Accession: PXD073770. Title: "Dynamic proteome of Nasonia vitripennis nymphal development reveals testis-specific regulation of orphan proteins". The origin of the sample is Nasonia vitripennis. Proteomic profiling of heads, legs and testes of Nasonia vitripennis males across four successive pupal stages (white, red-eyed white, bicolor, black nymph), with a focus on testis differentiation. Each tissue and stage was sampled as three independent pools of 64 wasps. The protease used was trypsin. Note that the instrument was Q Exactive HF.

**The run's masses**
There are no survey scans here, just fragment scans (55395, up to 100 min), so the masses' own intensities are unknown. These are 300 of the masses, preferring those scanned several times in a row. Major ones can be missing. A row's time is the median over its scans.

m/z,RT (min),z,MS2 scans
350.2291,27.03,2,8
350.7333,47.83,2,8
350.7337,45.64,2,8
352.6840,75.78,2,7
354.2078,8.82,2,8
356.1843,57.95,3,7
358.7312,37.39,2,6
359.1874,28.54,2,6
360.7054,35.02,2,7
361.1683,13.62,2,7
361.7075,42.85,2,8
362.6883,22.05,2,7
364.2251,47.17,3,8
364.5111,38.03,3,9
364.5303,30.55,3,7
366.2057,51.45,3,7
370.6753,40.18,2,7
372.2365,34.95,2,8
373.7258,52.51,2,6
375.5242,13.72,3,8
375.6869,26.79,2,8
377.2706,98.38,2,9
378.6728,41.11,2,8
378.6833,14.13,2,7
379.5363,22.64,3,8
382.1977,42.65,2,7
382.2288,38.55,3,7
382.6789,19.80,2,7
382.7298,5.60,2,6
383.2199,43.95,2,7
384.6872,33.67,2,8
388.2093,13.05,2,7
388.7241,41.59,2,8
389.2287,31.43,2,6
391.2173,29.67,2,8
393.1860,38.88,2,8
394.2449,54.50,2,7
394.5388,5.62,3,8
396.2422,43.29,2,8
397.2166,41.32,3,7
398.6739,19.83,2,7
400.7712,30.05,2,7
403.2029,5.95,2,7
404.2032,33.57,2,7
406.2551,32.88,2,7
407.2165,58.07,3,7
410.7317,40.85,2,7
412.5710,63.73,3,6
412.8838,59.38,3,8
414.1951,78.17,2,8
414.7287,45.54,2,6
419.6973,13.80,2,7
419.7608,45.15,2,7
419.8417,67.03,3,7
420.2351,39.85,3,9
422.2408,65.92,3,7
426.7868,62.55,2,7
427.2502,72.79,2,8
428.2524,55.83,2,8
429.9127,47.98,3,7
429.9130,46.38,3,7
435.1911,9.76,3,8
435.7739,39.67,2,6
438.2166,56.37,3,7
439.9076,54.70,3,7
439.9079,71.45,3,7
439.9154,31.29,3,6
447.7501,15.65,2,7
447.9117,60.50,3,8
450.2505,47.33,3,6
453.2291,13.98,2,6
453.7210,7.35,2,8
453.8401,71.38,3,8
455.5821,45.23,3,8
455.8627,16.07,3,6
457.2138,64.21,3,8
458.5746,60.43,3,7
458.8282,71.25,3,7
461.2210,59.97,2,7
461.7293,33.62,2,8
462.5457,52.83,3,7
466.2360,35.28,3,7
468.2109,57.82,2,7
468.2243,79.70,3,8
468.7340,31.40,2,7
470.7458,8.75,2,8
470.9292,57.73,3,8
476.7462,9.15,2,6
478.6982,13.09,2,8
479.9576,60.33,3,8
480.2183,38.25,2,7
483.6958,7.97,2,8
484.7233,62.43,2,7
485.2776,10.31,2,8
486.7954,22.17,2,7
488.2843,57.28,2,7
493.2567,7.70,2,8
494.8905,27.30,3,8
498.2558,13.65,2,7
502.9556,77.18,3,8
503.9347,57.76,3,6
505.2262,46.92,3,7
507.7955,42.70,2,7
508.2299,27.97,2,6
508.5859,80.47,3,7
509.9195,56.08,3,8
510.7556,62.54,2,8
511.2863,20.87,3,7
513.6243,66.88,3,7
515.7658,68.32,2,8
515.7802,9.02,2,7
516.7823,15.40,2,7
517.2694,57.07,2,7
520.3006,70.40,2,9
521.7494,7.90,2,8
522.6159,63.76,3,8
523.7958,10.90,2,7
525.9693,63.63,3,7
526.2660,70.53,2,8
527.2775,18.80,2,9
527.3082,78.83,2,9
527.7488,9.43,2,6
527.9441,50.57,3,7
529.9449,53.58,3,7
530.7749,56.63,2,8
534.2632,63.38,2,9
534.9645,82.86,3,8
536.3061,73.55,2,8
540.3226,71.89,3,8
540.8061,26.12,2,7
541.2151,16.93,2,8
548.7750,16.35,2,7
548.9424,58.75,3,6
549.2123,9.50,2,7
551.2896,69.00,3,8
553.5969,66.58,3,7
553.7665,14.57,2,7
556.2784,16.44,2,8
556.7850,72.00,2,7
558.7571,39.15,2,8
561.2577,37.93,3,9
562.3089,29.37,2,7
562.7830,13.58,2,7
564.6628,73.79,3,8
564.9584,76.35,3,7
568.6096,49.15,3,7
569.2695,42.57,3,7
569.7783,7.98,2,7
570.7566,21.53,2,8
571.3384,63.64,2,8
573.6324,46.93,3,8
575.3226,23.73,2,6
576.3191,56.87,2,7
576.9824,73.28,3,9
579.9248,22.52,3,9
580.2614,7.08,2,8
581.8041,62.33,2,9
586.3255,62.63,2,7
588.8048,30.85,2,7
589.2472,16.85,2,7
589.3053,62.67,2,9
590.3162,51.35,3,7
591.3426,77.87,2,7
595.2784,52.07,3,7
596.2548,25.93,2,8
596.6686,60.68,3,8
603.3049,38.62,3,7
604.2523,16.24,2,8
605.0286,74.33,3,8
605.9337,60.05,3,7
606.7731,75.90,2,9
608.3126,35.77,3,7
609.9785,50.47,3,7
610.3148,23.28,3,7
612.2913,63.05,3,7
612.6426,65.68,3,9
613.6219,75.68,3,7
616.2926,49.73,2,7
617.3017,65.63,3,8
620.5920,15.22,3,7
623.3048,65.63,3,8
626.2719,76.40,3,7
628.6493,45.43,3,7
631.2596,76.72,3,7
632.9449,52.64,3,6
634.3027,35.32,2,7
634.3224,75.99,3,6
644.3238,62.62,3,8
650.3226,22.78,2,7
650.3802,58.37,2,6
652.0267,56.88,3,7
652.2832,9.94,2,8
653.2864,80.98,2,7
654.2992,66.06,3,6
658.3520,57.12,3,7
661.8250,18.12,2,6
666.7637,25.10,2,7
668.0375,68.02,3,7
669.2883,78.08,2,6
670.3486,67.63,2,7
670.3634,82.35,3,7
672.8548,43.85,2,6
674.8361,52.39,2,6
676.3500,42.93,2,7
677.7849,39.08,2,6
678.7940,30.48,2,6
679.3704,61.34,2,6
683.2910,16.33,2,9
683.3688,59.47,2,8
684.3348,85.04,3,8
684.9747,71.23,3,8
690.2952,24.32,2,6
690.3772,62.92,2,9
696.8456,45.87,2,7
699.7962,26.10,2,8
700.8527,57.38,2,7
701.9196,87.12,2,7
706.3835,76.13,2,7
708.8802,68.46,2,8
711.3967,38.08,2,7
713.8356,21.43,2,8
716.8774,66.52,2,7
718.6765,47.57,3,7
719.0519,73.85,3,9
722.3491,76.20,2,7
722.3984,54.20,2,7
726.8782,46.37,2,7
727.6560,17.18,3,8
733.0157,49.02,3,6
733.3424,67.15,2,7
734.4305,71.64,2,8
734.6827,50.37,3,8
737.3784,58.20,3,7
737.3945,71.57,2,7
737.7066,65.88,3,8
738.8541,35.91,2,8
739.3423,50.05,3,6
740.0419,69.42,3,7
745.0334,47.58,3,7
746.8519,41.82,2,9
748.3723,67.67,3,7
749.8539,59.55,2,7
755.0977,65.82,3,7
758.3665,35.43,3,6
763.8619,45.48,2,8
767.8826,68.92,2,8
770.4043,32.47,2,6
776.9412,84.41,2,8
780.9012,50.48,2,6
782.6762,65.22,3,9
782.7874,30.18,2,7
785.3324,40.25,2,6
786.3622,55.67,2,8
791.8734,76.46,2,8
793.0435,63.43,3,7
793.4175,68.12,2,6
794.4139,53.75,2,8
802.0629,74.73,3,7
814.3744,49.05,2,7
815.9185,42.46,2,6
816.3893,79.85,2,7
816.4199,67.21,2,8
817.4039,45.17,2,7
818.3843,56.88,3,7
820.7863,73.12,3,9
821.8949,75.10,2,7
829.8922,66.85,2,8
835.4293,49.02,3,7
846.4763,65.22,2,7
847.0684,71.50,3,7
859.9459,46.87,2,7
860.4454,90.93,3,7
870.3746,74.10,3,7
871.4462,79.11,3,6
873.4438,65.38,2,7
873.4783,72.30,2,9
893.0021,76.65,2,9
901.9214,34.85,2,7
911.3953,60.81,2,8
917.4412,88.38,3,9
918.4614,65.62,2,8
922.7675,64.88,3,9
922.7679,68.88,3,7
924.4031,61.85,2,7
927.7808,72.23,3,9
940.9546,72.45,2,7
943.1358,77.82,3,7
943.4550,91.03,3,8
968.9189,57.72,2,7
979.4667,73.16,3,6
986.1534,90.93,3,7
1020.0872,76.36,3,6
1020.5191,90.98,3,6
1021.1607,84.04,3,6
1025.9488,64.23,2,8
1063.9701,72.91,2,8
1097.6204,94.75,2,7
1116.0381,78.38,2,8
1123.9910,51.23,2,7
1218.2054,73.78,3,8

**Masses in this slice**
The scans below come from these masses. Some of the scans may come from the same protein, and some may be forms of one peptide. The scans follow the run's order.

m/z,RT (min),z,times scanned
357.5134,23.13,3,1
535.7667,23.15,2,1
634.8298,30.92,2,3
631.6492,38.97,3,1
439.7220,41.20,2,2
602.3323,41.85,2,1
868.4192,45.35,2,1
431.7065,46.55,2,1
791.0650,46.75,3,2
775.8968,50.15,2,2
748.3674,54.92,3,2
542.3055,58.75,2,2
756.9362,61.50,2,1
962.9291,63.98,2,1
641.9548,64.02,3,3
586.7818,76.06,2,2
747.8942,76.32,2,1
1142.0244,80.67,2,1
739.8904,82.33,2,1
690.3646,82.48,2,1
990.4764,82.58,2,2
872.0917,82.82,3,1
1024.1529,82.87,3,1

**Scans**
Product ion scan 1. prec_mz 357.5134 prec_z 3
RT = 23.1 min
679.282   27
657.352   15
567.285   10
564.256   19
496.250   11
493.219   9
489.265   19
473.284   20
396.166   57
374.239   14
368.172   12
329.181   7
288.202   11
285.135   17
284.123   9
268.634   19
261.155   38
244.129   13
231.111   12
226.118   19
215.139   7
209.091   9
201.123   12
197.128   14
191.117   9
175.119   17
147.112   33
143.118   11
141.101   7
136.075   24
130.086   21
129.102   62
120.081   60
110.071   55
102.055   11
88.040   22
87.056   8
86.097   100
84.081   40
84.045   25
Peak identities:
- y1, 147.11
- y2, 261.16
- y3, 374.24
- y4, 489.27
- y6, 657.35
- y6++, 329.18
- y1-H2O, 129.10
- y1-NH3, 130.09
- y2-NH3, 244.13
- b3-H2O, 396.17
- b4-H2O, 493.22
- b5-H2O, 564.26
- b6-H2O, 679.28
- a1, 102.06
- internal PAD, 284.12
- internal FH, 285.14
- E-H2O immonium, 84.05
- K-NH3 immonium, 84.08
- L/I immonium, 86.10
- N immonium, 87.06
- D immonium, 88.04
- H immonium, 110.07
- F immonium, 120.08
Peptide: EFHPADINK
Conf.: 99%

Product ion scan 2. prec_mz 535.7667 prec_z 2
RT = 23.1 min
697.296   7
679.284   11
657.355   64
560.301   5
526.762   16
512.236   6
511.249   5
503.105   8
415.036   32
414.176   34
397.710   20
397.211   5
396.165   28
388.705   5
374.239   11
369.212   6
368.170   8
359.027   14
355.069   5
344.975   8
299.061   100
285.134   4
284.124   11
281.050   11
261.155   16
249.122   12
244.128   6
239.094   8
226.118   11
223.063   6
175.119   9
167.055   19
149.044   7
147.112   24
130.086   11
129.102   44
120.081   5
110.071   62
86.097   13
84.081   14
The same neutral mass as scan 1, at another charge and at about the same time. Recurring here: scan 1's y1, y2, y3 and y6.
Peak identities:
- y1, 147.11
- y2, 261.16
- y3, 374.24
- y5, 560.30
- y6, 657.36
- y7++, 397.71
- b3, 414.18
- b6, 697.30
- y1-H2O, 129.10
- y1-NH3, 130.09
- y2-NH3, 244.13
- y7-H2O++, 388.71
- b3-H2O, 396.17
- b6-H2O, 679.28
- a2, 249.12
- parent-H2O++, 526.76
- internal PAD, 284.12
- internal FH, 285.13
- internal PADIN, 511.25
- K-NH3 immonium, 84.08
- L/I immonium, 86.10
- H immonium, 110.07
- F immonium, 120.08
Peptide: EFHPADINK
Conf.: 99%

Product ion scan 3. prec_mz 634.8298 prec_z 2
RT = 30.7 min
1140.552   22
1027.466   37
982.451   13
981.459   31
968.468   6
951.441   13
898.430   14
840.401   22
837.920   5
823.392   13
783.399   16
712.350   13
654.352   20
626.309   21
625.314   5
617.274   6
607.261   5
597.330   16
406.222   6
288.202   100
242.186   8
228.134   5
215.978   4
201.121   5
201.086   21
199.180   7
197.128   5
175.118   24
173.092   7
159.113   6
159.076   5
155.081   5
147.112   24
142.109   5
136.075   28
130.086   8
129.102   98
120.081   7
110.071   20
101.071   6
Peak identities:
- y1, 175.12
- y2, 288.20
- y5, 597.33
- y6, 654.35
- y7, 783.40
- y8, 898.43
- y9, 1027.47
- y10, 1140.55
- b2, 242.19
- b9, 981.46
- parent-NH3++, 626.31
- internal GP, 155.08
Peptide: KLEDEGPPDLR
Conf.: 99%

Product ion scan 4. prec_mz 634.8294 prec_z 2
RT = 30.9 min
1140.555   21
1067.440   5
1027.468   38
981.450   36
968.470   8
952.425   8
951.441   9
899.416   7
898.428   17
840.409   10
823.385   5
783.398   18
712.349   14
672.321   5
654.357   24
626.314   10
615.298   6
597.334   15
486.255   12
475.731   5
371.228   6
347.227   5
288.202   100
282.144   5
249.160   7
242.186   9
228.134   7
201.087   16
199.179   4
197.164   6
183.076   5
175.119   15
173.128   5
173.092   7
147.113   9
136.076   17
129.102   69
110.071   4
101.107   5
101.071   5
The same precursor as scan 3 and at about the same time. The peaks in common include scan 3's y1, y2, y5, y6, y7, y8, y9 and y10.
Peak identities:
- y1, 175.12
- y2, 288.20
- y5, 597.33
- y6, 654.36
- y7, 783.40
- y8, 898.43
- y9, 1027.47
- y10, 1140.56
- b2, 242.19
- b3, 371.23
- b4, 486.26
- b5, 615.30
- b6, 672.32
- b9, 981.45
- a1, 101.11
- parent-NH3++, 626.31
Peptide: KLEDEGPPDLR
Conf.: 99%

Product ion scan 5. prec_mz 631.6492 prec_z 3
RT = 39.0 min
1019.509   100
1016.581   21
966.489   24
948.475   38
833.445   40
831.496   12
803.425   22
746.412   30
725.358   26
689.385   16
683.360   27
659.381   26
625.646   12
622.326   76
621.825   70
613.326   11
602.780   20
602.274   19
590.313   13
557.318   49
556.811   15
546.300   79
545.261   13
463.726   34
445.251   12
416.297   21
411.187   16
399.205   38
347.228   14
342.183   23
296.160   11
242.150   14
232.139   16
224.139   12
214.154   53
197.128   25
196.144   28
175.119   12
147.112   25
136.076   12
Peak identities:
- y1, 147.11
- y3, 347.23
- y5, 590.31
- y6, 689.39
- y7, 803.43
- y8, 966.49
- b4, 546.30
- b5, 683.36
- b5++, 342.18
- b6++, 399.21
- b7++, 463.73
- b8++, 545.26
- b9++, 602.27
- y8-H2O, 948.48
- Y immonium, 136.08
- b9++ isotope, 602.78
Peptide: RFLEHNEYNVQDSLK via the M+1 peak
Conf.: 99%

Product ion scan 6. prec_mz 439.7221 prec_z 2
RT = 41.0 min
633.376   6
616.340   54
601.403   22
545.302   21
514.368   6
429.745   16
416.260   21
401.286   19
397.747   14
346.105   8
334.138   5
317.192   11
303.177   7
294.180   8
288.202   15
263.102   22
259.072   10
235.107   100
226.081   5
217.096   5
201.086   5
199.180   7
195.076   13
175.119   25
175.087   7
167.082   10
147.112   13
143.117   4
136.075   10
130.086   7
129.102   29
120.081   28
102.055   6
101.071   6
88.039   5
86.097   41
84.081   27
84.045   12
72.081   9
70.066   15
Peak identities:
- y1, 175.12
- y2, 303.18
- y3, 416.26
- y4, 545.30
- y5, 616.34
- b2, 263.10
- b3, 334.14
- a1, 88.04
- a2, 235.11
- internal AE, 201.09
- E-H2O immonium, 84.05
- L/I immonium, 86.10
- Q immonium, 101.07
- E immonium, 102.06
- F immonium, 120.08
Peptide: DFAELQR
Conf.: 99%

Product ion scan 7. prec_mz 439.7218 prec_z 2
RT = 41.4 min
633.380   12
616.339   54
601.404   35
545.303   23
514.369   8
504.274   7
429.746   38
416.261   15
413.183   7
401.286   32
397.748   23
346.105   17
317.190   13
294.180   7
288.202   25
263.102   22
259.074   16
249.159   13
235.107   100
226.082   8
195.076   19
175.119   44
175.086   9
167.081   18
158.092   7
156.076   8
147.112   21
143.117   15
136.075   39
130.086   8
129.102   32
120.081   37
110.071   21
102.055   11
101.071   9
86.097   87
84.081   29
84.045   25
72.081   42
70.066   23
Same precursor as scan 6 and at about the same time. Shared peaks include scan 6's b2, y1, y3, y4 and y5.
Peak identities:
- y1, 175.12
- y3, 416.26
- y4, 545.30
- y5, 616.34
- b2, 263.10
- y1-NH3, 158.09
- a2, 235.11
- E-H2O immonium, 84.05
- L/I immonium, 86.10
- Q immonium, 101.07
- E immonium, 102.06
- F immonium, 120.08
Peptide: DFAELQR
Conf.: 99%

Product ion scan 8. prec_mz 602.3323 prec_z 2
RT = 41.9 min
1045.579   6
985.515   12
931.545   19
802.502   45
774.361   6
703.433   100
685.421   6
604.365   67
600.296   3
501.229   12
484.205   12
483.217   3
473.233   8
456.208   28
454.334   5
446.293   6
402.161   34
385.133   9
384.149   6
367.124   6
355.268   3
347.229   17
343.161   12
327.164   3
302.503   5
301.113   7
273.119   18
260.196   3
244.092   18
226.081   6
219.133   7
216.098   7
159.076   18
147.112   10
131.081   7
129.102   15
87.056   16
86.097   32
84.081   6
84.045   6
Peak identities:
- y1, 147.11
- y2, 260.20
- y3, 347.23
- y4, 446.29
- y6, 604.37
- y7, 703.43
- y8, 802.50
- y9, 931.55
- y10, 1045.58
- b2, 159.08
- b3, 273.12
- b4, 402.16
- b5, 501.23
- b6, 600.30
- y1-H2O, 129.10
- y7-H2O, 685.42
- b4-H2O, 384.15
- b4-NH3, 385.13
- b5-H2O, 483.22
- b5-NH3, 484.21
- a2, 131.08
- a5, 473.23
- internal NE-CO, 216.10
- internal NE-H2O, 226.08
- internal NE, 244.09
- internal GNE, 301.11
- internal NEV, 343.16
- E-H2O immonium, 84.05
- K-NH3 immonium, 84.08
- L/I immonium, 86.10
- N immonium, 87.06
Peptide: TGNEVVGTVSLK
Conf.: 99%

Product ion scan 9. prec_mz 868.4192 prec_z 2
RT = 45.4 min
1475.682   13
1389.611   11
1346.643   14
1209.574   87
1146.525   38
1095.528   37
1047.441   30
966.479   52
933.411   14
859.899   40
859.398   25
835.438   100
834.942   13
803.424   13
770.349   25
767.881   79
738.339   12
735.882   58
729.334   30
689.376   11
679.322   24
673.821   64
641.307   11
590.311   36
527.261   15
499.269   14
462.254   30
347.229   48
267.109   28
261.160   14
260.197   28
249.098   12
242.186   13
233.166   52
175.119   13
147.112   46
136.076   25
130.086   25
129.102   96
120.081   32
Peak identities:
- y1, 147.11
- y2, 260.20
- y3, 347.23
- y4, 462.25
- y5, 590.31
- y6, 689.38
- y7, 803.42
- y8, 966.48
- y9, 1095.53
- y10, 1209.57
- y11, 1346.64
- y11++, 673.82
- y12, 1475.68
- y12++, 738.34
- b2, 261.16
- b4, 527.26
- b5, 641.31
- b6, 770.35
- b7, 933.41
- b8, 1047.44
- b9, 1146.53
- b11, 1389.61
- y1-H2O, 129.10
- y1-NH3, 130.09
- y2-H2O, 242.19
- y12-H2O++, 729.33
- a2, 233.17
- a4, 499.27
- parent-H2O++, 859.40
- parent-NH3++, 859.90
- internal EH-H2O, 249.10
- internal EH, 267.11
- F immonium, 120.08
- Y immonium, 136.08
Peptide: FLEHNEYNVQDSLK
Conf.: 99%

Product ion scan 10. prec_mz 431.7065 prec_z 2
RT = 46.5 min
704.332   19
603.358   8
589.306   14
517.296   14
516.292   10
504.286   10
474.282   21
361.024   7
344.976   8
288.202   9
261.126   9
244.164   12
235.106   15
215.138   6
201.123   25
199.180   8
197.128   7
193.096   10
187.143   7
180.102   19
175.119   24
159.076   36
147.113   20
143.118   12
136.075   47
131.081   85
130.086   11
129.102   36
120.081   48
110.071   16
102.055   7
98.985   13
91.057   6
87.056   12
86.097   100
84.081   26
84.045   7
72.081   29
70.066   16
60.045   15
Peak identities:
- y1, 175.12
- y2, 288.20
- y3, 474.28
- y4, 589.31
- y5, 704.33
- b2, 159.08
- a1, 60.05
- a2, 131.08
- L/I immonium, 86.10
Peptide: SADDWLR
Conf.: 99%

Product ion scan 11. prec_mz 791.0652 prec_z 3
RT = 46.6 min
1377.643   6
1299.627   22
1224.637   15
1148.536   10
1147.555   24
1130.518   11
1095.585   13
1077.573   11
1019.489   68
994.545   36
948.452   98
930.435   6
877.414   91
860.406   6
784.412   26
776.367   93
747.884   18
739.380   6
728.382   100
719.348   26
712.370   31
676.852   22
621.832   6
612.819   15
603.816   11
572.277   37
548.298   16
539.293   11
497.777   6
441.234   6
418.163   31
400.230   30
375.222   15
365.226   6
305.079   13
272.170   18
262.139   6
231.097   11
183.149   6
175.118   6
Peak identities:
- y1, 175.12
- y2, 272.17
- y3, 400.23
- y5, 572.28
- y6, 719.35
- y7, 776.37
- y8, 877.41
- y9, 948.45
- y10, 1019.49
- y11, 1147.56
- y13, 1377.64
- y19++, 930.44
- b3, 365.23
- b8, 784.41
- b9++, 441.23
- b10, 994.55
- b10++, 497.78
- b11, 1095.59
- b11++, 548.30
- b12, 1224.64
- b12++, 612.82
- b13++, 676.85
- b14++, 712.37
- b15++, 747.88
- y11-NH3, 1130.52
- b11-H2O, 1077.57
- b11-H2O++, 539.29
- b12-H2O++, 603.82
- b15-NH3++, 739.38
- internal TE, 231.10
Peptide: KVHFAGGSPLTEQAATGFGDQPR
Conf.: 99%

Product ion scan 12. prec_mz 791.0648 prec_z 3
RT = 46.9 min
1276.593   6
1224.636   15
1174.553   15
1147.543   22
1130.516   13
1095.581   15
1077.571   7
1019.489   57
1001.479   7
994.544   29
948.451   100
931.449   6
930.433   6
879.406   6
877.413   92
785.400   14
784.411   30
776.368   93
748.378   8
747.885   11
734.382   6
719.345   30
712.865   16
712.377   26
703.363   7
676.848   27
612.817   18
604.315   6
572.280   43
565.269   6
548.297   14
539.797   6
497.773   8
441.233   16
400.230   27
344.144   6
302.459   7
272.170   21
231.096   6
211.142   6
The same precursor as scan 11 and at about the same time. Recurring here: scan 11's y5, y6, y7, y8, y9, y10, y11 and y19++.
Peak identities:
- y2, 272.17
- y3, 400.23
- y5, 572.28
- y6, 719.35
- y7, 776.37
- y8, 877.41
- y9, 948.45
- y10, 1019.49
- y11, 1147.54
- y12, 1276.59
- y19++, 930.43
- b8, 784.41
- b9++, 441.23
- b10, 994.54
- b10++, 497.77
- b11, 1095.58
- b11++, 548.30
- b12, 1224.64
- b12++, 612.82
- b13++, 676.85
- b14++, 712.38
- b15++, 747.89
- y10-H2O, 1001.48
- y11-NH3, 1130.52
- y11-H2O++, 565.27
- b2-NH3, 211.14
- b11-H2O, 1077.57
- b12-NH3++, 604.32
- b14-H2O++, 703.36
- parent-NH3+++, 785.40
- internal TE, 231.10
Peptide: KVHFAGGSPLTEQAATGFGDQPR
Conf.: 99%

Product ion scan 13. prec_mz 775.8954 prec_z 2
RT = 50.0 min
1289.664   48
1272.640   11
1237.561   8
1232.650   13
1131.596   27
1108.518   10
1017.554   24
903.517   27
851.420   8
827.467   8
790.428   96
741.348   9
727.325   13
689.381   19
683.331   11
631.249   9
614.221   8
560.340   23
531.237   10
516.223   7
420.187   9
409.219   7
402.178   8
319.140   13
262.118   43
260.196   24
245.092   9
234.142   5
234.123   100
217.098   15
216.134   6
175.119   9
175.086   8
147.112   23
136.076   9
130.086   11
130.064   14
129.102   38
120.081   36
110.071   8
Peak identities:
- y1, 147.11
- y2, 260.20
- y5, 560.34
- y6, 689.38
- y7, 790.43
- y8, 903.52
- y9, 1017.55
- y10, 1131.60
- y11, 1232.65
- y12, 1289.66
- b2, 262.12
- b3, 319.14
- b4, 420.19
- y1-H2O, 129.10
- y1-NH3, 130.09
- y12-NH3, 1272.64
- b2-NH3, 245.09
- b4-H2O, 402.18
- b5-H2O, 516.22
- b6-NH3, 631.25
- a2, 234.12
- F immonium, 120.08
Peptide: NFGTNNITESNVIK
Conf.: 99%

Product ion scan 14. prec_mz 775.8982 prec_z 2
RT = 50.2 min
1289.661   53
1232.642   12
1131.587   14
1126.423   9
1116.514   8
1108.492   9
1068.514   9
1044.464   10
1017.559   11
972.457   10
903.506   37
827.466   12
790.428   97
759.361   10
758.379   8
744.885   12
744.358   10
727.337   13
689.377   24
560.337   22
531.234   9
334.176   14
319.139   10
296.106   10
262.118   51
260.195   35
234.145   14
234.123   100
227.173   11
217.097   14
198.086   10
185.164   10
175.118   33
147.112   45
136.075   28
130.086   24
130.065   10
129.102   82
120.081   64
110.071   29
The same precursor as scan 13 and at about the same time. The peaks in common include that scan's y5, y6, y7, y8, y9, y10, y11 and y12.
Peak identities:
- y1, 147.11
- y2, 260.20
- y5, 560.34
- y6, 689.38
- y7, 790.43
- y8, 903.51
- y9, 1017.56
- y10, 1131.59
- y11, 1232.64
- y12, 1289.66
- b2, 262.12
- b3, 319.14
- y1-H2O, 129.10
- y1-NH3, 130.09
- a2, 234.12
- F immonium, 120.08
Peptide: NFGTNNITESNVIK
Conf.: 99%

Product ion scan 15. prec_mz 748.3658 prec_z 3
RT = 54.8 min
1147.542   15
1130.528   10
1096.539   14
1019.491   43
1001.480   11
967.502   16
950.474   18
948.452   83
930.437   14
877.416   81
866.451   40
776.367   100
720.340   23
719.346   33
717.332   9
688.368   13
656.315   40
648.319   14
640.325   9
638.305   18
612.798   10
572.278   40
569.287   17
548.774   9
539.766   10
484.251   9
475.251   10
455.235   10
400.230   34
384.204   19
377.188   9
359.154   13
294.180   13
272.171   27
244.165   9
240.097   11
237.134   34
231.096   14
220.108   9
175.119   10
Compared with scan 12, the neutral mass is about 128.10 Da lighter. The peaks in common include scan 12's y5, y6, y7, y8, y9, y10, y11 and y19++. Moved by the same mass, divided by the ion's charge: scan 12's b8 to 656.32 (b7 here), b9++ to 377.19 (b8++ here), b10 to 866.45 (b9 here), b11 to 967.50 (b10 here), b11++ to 484.25 (b10++ here).
Peak identities:
- y1, 175.12
- y2, 272.17
- y3, 400.23
- y5, 572.28
- y6, 719.35
- y7, 776.37
- y8, 877.42
- y9, 948.45
- y10, 1019.49
- y11, 1147.54
- y19++, 930.44
- b2, 237.13
- b3, 384.20
- b4, 455.24
- b6, 569.29
- b7, 656.32
- b8++, 377.19
- b9, 866.45
- b10, 967.50
- b10++, 484.25
- b11, 1096.54
- b11++, 548.77
- b12++, 612.80
- b13++, 648.32
- y10-H2O, 1001.48
- y11-NH3, 1130.53
- b7-H2O, 638.31
- b10-H2O++, 475.25
- b11-H2O++, 539.77
- internal TE, 231.10
- internal TEQ, 359.15
- internal PLTEQA, 640.33
Peptide: VHFAGGSPLTEQAATGFGDQPR
Conf.: 99%

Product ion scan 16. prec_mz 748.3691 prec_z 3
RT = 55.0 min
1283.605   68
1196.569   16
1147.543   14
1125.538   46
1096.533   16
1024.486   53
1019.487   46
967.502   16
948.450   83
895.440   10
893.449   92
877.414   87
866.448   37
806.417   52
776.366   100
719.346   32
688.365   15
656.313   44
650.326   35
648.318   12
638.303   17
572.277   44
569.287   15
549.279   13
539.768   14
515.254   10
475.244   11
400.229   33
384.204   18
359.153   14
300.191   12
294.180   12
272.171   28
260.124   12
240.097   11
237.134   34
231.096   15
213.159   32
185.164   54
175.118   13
The same precursor as scan 15 and at about the same time. Recurring here: that scan's y3, y5, y6, y7, y8, y9, y10 and y11.
Peak identities:
- y1, 175.12
- y2, 272.17
- y3, 400.23
- y4, 515.25
- y5, 572.28
- y6, 719.35
- y7, 776.37
- y8, 877.41
- y9, 948.45
- y10, 1019.49
- y11, 1147.54
- b2, 237.13
- b3, 384.20
- b6, 569.29
- b7, 656.31
- b9, 866.45
- b10, 967.50
- b11, 1096.53
- b13++, 648.32
- b7-H2O, 638.30
- b10-H2O++, 475.24
- b11-H2O++, 539.77
- internal TE, 231.10
- internal TEQ, 359.15
Peptide: VHFAGGSPLTEQAATGFGDQPR
Conf.: 99%

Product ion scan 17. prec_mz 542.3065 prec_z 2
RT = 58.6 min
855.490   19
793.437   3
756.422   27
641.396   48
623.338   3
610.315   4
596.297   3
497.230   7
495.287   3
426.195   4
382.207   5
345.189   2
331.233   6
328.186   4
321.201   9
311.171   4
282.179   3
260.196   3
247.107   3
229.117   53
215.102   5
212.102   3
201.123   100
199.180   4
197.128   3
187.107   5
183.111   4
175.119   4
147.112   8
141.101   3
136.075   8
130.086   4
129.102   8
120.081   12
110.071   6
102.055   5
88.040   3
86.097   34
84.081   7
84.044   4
Peak identities:
- y1, 147.11
- y2, 260.20
- y3, 331.23
- y6, 641.40
- y6++, 321.20
- y7, 756.42
- y8, 855.49
- b2, 229.12
- b3, 328.19
- y1-H2O, 129.10
- y1-NH3, 130.09
- a1, 88.04
- a2, 201.12
- internal VD-CO, 187.11
- internal PN, 212.10
- internal VD, 215.10
- internal PNV, 311.17
- internal PNVA, 382.21
- internal VDPN, 426.20
- internal PNVAL, 495.29
- K-NH3 immonium, 84.08
- L/I immonium, 86.10
Peptide: DLVDPNVALK
Conf.: 99%

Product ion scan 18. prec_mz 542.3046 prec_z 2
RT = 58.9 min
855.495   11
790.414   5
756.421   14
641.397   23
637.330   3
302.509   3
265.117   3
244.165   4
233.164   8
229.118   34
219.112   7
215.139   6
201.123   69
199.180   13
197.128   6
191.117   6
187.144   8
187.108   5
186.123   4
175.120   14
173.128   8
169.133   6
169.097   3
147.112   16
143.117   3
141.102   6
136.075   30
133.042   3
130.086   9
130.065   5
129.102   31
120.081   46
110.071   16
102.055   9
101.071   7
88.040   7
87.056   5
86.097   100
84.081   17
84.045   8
The same precursor as scan 17 and at about the same time. Recurring here: that scan's b2, y1, y6, y7 and y8.
Peak identities:
- y1, 147.11
- y6, 641.40
- y7, 756.42
- y8, 855.50
- b2, 229.12
- y1-H2O, 129.10
- y1-NH3, 130.09
- a1, 88.04
- a2, 201.12
- K-NH3 immonium, 84.08
- L/I immonium, 86.10
- N immonium, 87.06
Peptide: DLVDPNVALK
Conf.: 90%

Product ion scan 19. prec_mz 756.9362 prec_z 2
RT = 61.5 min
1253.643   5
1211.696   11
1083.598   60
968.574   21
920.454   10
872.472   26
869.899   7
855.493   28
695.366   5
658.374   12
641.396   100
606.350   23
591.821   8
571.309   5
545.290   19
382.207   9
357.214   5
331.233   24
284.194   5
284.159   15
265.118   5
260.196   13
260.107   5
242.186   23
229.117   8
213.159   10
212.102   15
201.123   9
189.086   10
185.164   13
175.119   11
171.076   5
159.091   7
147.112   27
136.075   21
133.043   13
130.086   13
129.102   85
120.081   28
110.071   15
Relative to scan 17, this peptide measures about 429.26 Da heavier. Shared peaks include scan 17's y1, y2, y3, y6 and y8. Moved by the same mass: that scan's b2 to 658.37 (b6 here).
Peak identities:
- y1, 147.11
- y2, 260.20
- y3, 331.23
- y6, 641.40
- y8, 855.49
- y9, 968.57
- y10, 1083.60
- y11, 1211.70
- y11++, 606.35
- b2, 189.09
- b5, 545.29
- b6, 658.37
- b8, 872.47
- b11++, 591.82
- y1-H2O, 129.10
- y1-NH3, 130.09
- y2-H2O, 242.19
- b2-H2O, 171.08
- b3-H2O, 284.16
- internal LV-CO, 185.16
- internal DL-CO, 201.12
- internal PN, 212.10
- internal LV, 213.16
- internal DL, 229.12
- internal VAL, 284.19
- internal LKD, 357.21
- internal PNVA, 382.21
Peptide: STLKDLVDPNVALK
Conf.: 99%

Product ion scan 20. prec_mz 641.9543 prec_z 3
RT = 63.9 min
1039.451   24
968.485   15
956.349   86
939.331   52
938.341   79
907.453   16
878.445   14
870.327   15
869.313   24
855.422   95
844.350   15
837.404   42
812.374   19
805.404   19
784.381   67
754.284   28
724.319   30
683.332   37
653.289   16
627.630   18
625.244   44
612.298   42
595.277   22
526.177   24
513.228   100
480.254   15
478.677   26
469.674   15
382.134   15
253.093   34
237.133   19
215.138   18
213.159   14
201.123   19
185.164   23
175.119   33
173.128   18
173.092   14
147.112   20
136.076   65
Peak identities:
- y4, 513.23
- y5, 612.30
- y6, 683.33
- y7, 784.38
- y8, 855.42
- y9, 968.49
- b4, 526.18
- b5, 625.24
- b6, 754.28
- b7, 869.31
- b8, 956.35
- b8++, 478.68
- y8-H2O, 837.40
- b8-H2O, 938.34
- b8-NH3, 939.33
- b8-H2O++, 469.67
- internal AT, 173.09
- internal SI-CO, 173.13
- internal SI, 201.12
- internal VH, 237.13
- internal HD, 253.09
- internal HDE, 382.13
Peptide: NC[+57.0215]HNVEDSIATAVHDEI
Conf.: 99%

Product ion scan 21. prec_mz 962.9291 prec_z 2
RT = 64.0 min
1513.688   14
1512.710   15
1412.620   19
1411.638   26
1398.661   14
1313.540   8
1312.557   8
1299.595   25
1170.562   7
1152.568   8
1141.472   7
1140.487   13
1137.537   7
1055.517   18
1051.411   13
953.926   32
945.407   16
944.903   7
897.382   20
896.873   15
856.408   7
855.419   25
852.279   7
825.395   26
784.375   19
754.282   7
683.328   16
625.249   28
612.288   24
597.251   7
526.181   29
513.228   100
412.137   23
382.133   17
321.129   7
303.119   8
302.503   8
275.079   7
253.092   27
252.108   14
Peak identities:
- y4, 513.23
- y5, 612.29
- y6, 683.33
- y7, 784.38
- y8, 855.42
- y10, 1055.52
- y11, 1170.56
- y12, 1299.60
- y13, 1398.66
- y14, 1512.71
- y15++, 825.40
- b2, 275.08
- b3, 412.14
- b4, 526.18
- b5, 625.25
- b6, 754.28
- b10, 1140.49
- b12, 1312.56
- b13, 1411.64
- b16++, 896.87
- y11-H2O, 1152.57
- b7-NH3, 852.28
- b9-H2O, 1051.41
- a5, 597.25
- parent-NH3++, 953.93
- internal HN, 252.11
- internal HD, 253.09
- internal HDE, 382.13
- b16++ isotope, 897.38
Peptide: NC[+57.0215]HNVEDSIATAVHDEI via the M+1 peak
Conf.: 99%

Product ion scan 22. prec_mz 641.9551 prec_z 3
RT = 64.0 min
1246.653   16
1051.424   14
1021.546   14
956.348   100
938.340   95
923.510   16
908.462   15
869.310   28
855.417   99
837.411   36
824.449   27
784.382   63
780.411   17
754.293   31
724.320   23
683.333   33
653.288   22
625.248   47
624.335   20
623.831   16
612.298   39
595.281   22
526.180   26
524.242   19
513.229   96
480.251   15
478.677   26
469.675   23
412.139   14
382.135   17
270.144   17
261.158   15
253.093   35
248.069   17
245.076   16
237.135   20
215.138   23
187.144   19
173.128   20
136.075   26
The same precursor as scan 20 and at about the same time. Shared peaks include scan 20's b7, b8, b8++, y4, y5, y6, y7 and y8.
Peak identities:
- y4, 513.23
- y5, 612.30
- y6, 683.33
- y7, 784.38
- y8, 855.42
- b3, 412.14
- b4, 526.18
- b5, 625.25
- b6, 754.29
- b7, 869.31
- b8, 956.35
- b8++, 478.68
- y8-H2O, 837.41
- b8-H2O, 938.34
- b8-H2O++, 469.68
- b9-H2O, 1051.42
- internal VH, 237.14
- internal ED, 245.08
- internal HD, 253.09
- internal HDE, 382.14
Peptide: NC[+57.0215]HNVEDSIATAVHDEI
Conf.: 99%

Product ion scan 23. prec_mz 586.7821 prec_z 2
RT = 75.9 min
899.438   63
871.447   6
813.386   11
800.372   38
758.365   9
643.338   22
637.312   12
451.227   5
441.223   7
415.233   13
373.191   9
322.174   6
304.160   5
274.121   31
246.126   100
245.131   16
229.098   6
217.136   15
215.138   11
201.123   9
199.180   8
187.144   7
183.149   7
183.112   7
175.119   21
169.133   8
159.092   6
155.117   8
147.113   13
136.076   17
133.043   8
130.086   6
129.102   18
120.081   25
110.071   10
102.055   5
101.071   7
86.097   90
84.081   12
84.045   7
Peak identities:
- y1, 175.12
- y2, 304.16
- y3, 451.23
- y4, 637.31
- y5, 800.37
- y6, 899.44
- b2, 274.12
- b3, 373.19
- y6-H2O++, 441.22
- a1, 133.04
- a2, 246.13
- E-H2O immonium, 84.05
- L/I immonium, 86.10
- E immonium, 102.06
- F immonium, 120.08
- Y immonium, 136.08
- W immonium, 159.09
Peptide: C[+57.0215]IVYWFER
Conf.: 99%

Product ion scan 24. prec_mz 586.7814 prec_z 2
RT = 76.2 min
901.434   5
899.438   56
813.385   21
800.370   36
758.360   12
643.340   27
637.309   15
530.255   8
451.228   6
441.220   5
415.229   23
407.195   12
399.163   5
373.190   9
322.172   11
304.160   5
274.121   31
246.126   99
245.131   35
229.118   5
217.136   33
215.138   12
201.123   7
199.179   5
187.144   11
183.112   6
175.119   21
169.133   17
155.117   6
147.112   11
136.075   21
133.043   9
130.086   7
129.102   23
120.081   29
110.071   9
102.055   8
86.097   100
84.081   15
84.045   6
The same precursor as scan 23 and at about the same time. Shared peaks include that scan's b2, b3, y1, y2, y3, y4, y5 and y6.
Peak identities:
- y1, 175.12
- y2, 304.16
- y3, 451.23
- y4, 637.31
- y5, 800.37
- y6, 899.44
- b2, 274.12
- b3, 373.19
- y6-H2O++, 441.22
- a1, 133.04
- a2, 246.13
- E-H2O immonium, 84.05
- L/I immonium, 86.10
- E immonium, 102.06
- F immonium, 120.08
- Y immonium, 136.08
Peptide: C[+57.0215]IVYWFER
Conf.: 99%

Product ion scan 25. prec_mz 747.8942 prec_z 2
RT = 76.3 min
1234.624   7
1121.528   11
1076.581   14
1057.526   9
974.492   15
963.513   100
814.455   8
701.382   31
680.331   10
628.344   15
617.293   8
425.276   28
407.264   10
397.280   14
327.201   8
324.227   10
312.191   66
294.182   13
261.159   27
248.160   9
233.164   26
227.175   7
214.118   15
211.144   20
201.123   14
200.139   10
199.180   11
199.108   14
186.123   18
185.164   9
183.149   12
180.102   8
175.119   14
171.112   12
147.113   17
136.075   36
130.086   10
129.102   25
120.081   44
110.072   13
Peak identities:
- y1, 147.11
- y2, 248.16
- y6, 701.38
- y7, 814.46
- y8, 974.49
- y9, 1121.53
- y10, 1234.62
- b2, 261.16
- y1-H2O, 129.10
- y1-NH3, 130.09
- y9-CH4SO, 1057.53
- a2, 233.16
- internal LPI, 324.23
- F immonium, 120.08
Peptide: FLIM[+15.9949]C[+57.0215]LPIQDTK
Conf.: 90%

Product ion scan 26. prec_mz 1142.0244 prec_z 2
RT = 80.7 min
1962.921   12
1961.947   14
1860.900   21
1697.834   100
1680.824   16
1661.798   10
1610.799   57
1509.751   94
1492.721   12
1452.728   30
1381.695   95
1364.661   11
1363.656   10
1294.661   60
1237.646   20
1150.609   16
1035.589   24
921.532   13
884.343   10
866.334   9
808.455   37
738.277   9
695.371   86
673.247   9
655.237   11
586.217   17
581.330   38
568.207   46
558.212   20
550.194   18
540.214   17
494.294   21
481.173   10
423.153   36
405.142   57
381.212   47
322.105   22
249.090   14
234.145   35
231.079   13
Peak identities:
- y2, 234.15
- y3, 381.21
- y4, 494.29
- y5, 581.33
- y6, 695.37
- y7, 808.46
- y8, 921.53
- y9, 1035.59
- y10, 1150.61
- y11, 1237.65
- y12, 1294.66
- y13, 1381.70
- y14, 1452.73
- y15, 1509.75
- y16, 1610.80
- y17, 1697.83
- y18, 1860.90
- y19, 1961.95
- b3, 322.11
- b4, 423.15
- b5, 586.22
- b6, 673.25
- y13-NH3, 1364.66
- y15-NH3, 1492.72
- b4-H2O, 405.14
- b5-H2O, 568.21
- b6-H2O, 655.24
- b9-H2O, 884.34
- internal M[+15.9949]T-H2O, 231.08
- internal M[+15.9949]T, 249.09
Peptide: SSM[+15.9949]TYSTGASGSDNLINSLFSK
Conf.: 99%

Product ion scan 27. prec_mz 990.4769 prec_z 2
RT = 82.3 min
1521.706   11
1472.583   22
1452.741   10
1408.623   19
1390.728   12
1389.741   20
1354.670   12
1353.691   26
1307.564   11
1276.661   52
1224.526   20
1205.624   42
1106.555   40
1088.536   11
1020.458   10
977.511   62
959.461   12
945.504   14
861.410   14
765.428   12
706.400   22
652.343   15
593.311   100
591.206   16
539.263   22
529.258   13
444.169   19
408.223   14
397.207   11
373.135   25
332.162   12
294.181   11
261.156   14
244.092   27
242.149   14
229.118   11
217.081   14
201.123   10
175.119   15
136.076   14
Peak identities:
- y2, 261.16
- y3, 408.22
- y4, 539.26
- y5, 652.34
- y6, 765.43
- y8, 977.51
- y9, 1106.56
- y10, 1205.62
- y11, 1276.66
- y12, 1389.74
- b2, 244.09
- b3, 373.14
- b4, 444.17
- b5, 591.21
- y9-H2O, 1088.54
- internal VE-CO, 201.12
- internal VE, 229.12
- internal AM[+15.9949]L, 332.16
- internal AVEP, 397.21
Peptide: NEEAM[+15.9949]LAVEPDILMFNK
Conf.: 99%

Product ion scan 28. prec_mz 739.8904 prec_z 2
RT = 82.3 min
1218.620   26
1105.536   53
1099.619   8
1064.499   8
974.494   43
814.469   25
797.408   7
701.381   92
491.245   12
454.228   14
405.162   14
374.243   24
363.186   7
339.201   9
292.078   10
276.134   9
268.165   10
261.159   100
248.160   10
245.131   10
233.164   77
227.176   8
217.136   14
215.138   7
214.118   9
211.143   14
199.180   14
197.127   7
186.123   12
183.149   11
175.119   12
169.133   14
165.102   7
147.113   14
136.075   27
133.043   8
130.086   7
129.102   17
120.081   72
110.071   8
Against scan 25, this peptide measures about 16.01 Da lighter. Shared peaks include that scan's b2, y1, y2, y6, y7 and y8. Shifted by that mass: that scan's y9 to 1105.54, y10 to 1218.62.
Peak identities:
- y1, 147.11
- y2, 248.16
- y3, 363.19
- y4, 491.25
- y6, 701.38
- y7, 814.47
- y8, 974.49
- y9, 1105.54
- y10, 1218.62
- b2, 261.16
- b3, 374.24
- y1-H2O, 129.10
- y1-NH3, 130.09
- a2, 233.16
- internal LP-CO, 183.15
- internal LI-CO, 199.18
- internal LP, 211.14
- internal IM-CO, 217.14
- internal LI, 227.18
- internal IM, 245.13
- internal MC[+57.0215], 292.08
- internal PIQ, 339.20
- internal IMC[+57.0215], 405.16
- internal PIQD, 454.23
- F immonium, 120.08
- C(cam) immonium, 133.04
Peptide: FLIMC[+57.0215]LPIQDTK
Conf.: 99%

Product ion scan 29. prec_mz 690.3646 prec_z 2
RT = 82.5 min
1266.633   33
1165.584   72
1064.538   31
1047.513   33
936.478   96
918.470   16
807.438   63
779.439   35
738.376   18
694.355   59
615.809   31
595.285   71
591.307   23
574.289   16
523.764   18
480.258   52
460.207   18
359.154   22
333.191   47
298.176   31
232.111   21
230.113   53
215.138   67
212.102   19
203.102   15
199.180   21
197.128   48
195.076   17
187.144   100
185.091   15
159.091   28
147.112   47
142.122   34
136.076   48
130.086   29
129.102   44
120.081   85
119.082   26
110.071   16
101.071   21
Peak identities:
- y1, 147.11
- y2, 333.19
- y3, 480.26
- y4, 595.29
- y5, 694.36
- y6, 807.44
- y7, 936.48
- y8, 1064.54
- y9, 1165.58
- y10, 1266.63
- b2, 215.14
- y1-H2O, 129.10
- y1-NH3, 130.09
- y7-H2O, 918.47
- y8-NH3, 1047.51
- y8-H2O++, 523.76
- y9-H2O++, 574.29
- b2-H2O, 197.13
- b3-H2O, 298.18
- a2, 187.14
- internal TT-H2O, 185.09
- internal TT, 203.10
- internal TQ-H2O, 212.10
- internal TQ, 230.11
- internal TQE, 359.15
- Q immonium, 101.07
- F immonium, 120.08
- W immonium, 159.09
Peptide: ITTQELVDFWK
Conf.: 99%

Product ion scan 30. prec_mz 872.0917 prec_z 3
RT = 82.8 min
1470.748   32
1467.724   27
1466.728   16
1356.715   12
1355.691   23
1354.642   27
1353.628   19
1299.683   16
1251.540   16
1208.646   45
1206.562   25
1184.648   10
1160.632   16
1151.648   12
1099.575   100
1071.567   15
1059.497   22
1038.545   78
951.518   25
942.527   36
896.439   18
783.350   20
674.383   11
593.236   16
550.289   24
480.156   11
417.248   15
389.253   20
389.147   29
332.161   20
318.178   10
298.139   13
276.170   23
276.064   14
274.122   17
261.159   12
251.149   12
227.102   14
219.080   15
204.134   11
Peak identities:
- y2, 204.13
- y3, 318.18
- y4, 417.25
- y7, 674.38
- y11, 1099.58
- y11++, 550.29
- b11-H2O, 1251.54
- internal PEA, 298.14
Peptide: IWGGNNDYTFTFVPEAQSGLVNGK
Conf.: 60%
Alternative assignments: anything else, probability 40%
Likely co-fragmented peptide: AM[+15.9949]IIDLEPTVIDEIR, 2+, precursor 872.47. Ions: b2 219.08, b3 332.16, y8 942.53, y9 1071.57, y10 1184.65, y11 1299.68

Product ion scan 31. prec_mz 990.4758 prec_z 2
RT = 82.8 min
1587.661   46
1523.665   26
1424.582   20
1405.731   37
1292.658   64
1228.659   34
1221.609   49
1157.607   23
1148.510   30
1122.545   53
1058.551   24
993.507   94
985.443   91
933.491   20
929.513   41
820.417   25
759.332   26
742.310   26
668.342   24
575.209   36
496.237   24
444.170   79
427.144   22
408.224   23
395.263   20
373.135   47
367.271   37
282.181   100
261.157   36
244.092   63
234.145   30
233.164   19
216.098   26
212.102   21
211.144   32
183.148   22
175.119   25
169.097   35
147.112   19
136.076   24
The same precursor as scan 27 and at about the same time. A modification may sit on another residue here, which would move the fragments between the two sites. Recurring here: that scan's b2, b3, b4, y2 and y3.
Peak identities:
- y1, 147.11
- y2, 261.16
- y3, 408.22
- y5, 668.34
- y8, 993.51
- y9, 1122.55
- y10, 1221.61
- y11, 1292.66
- y12, 1405.73
- b2, 244.09
- b3, 373.14
- b4, 444.17
- b5, 575.21
- b7, 759.33
- y8-CH4SO, 929.51
- y9-CH4SO, 1058.55
- y11-CH4SO, 1228.66
- b4-NH3, 427.14
- b7-NH3, 742.31
- a2, 216.10
Peptide: NEEAMLAVEPDILM[+15.9949]FNK
Conf.: 99%
Likely co-fragmented peptide: LPAIYEM[+15.9949]YPNMFFDSK, 2+, precursor 991.46. Ions: b2 211.14, y2 234.15, b3 282.18, b4 395.26, y4 496.24, y8 985.44, y9 1148.51, y11 1424.58

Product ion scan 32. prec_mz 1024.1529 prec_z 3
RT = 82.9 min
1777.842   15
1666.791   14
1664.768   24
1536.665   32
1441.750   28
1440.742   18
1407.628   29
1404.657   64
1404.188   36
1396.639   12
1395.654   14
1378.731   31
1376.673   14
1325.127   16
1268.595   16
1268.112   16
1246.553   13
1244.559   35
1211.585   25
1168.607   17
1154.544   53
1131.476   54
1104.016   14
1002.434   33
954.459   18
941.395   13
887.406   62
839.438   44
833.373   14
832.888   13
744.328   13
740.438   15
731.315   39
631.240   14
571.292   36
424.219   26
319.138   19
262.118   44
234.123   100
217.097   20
Peak identities:
- y4, 424.22
- y5, 571.29
- y6, 731.32
- y8, 887.41
- y9, 1002.43
- y10, 1131.48
- y11, 1244.56
- y12, 1407.63
- y13, 1536.67
- y14, 1664.77
- y14++, 832.89
- y15, 1777.84
- y19++, 1104.02
- y20++, 1154.54
- y22++, 1268.11
- y23++, 1325.13
- b2, 262.12
- b3, 319.14
- y25-NH3++, 1395.65
- b6-NH3, 631.24
- b7-NH3, 744.33
- a2, 234.12
Peptide: NFGTNNITESNVIKEYLEDGVC[+57.0215]FGYGK via the M+2 peak
Conf.: 98%

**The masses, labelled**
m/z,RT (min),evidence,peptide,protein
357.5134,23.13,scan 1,EFHPADINK,Motile sperm domain-containing protein 2 (A0A7M6UF45)
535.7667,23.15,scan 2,EFHPADINK,Motile sperm domain-containing protein 2 (A0A7M6UF45)
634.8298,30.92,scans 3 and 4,KLEDEGPPDLR,Motile sperm domain-containing protein 2 (A0A7M6UF45)
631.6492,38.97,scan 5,RFLEHNEYNVQDSLK via the M+1 peak,Motile sperm domain-containing protein 2 (A0A7M6UF45)
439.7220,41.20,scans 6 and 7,DFAELQR,Motile sperm domain-containing protein 2 (A0A7M6UF45)
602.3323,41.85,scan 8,TGNEVVGTVSLK,Motile sperm domain-containing protein 2 (A0A7M6UF45)
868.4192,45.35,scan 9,FLEHNEYNVQDSLK,Motile sperm domain-containing protein 2 (A0A7M6UF45)
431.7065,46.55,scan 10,SADDWLR,Motile sperm domain-containing protein 2 (A0A7M6UF45)
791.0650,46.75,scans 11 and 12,KVHFAGGSPLTEQAATGFGDQPR,Motile sperm domain-containing protein 2 (A0A7M6UF45)
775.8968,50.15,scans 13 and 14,NFGTNNITESNVIK,Motile sperm domain-containing protein 2 (A0A7M6UF45)
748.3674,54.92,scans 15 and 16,VHFAGGSPLTEQAATGFGDQPR,Motile sperm domain-containing protein 2 (A0A7M6UF45)
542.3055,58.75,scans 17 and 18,DLVDPNVALK,Motile sperm domain-containing protein 2 (A0A7M6UF45)
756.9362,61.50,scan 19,STLKDLVDPNVALK,Motile sperm domain-containing protein 2 (A0A7M6UF45)
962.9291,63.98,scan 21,NC[+57.0215]HNVEDSIATAVHDEI via the M+1 peak,Motile sperm domain-containing protein 2 (A0A7M6UF45)
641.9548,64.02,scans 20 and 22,NC[+57.0215]HNVEDSIATAVHDEI,Motile sperm domain-containing protein 2 (A0A7M6UF45)
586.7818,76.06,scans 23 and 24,C[+57.0215]IVYWFER,Motile sperm domain-containing protein 2 (A0A7M6UF45)
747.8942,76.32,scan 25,FLIM[+15.9949]C[+57.0215]LPIQDTK,Motile sperm domain-containing protein 2 (A0A7M6UF45)
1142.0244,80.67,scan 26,SSM[+15.9949]TYSTGASGSDNLINSLFSK,Motile sperm domain-containing protein 2 (A0A7M6UF45)
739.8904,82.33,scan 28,FLIMC[+57.0215]LPIQDTK,Motile sperm domain-containing protein 2 (A0A7M6UF45)
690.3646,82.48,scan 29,ITTQELVDFWK,Motile sperm domain-containing protein 2 (A0A7M6UF45)
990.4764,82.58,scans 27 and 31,NEEAM[+15.9949]LAVEPDILMFNK,Motile sperm domain-containing protein 2 (A0A7M6UF45)
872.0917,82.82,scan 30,IWGGNNDYTFTFVPEAQSGLVNGK (uncertain),"Motile sperm domain-containing protein 2 (A0A7M6UF45), if the peptide is right"
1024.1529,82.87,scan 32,NFGTNNITESNVIKEYLEDGVC[+57.0215]FGYGK via the M+2 peak,Motile sperm domain-containing protein 2 (A0A7M6UF45)

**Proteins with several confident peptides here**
- Scans 1, 2, 3, 4, 5, 6, 7, 8, 9, 10, 11, 12, 13, 14, 15, 16, 17, 18, 19, 20, 21, 22, 23, 24, 25, 26, 27, 28, 29, 31 and 32: 19 peptides of Motile sperm domain-containing protein 2 (A0A7M6UF45). These scans cover residues 19-38, 41-62, 73-99, 120-134, 215-228, 257-308, 364-386, 411-432 and 484-500 of its 500 residues. Scan 30 may belong here too.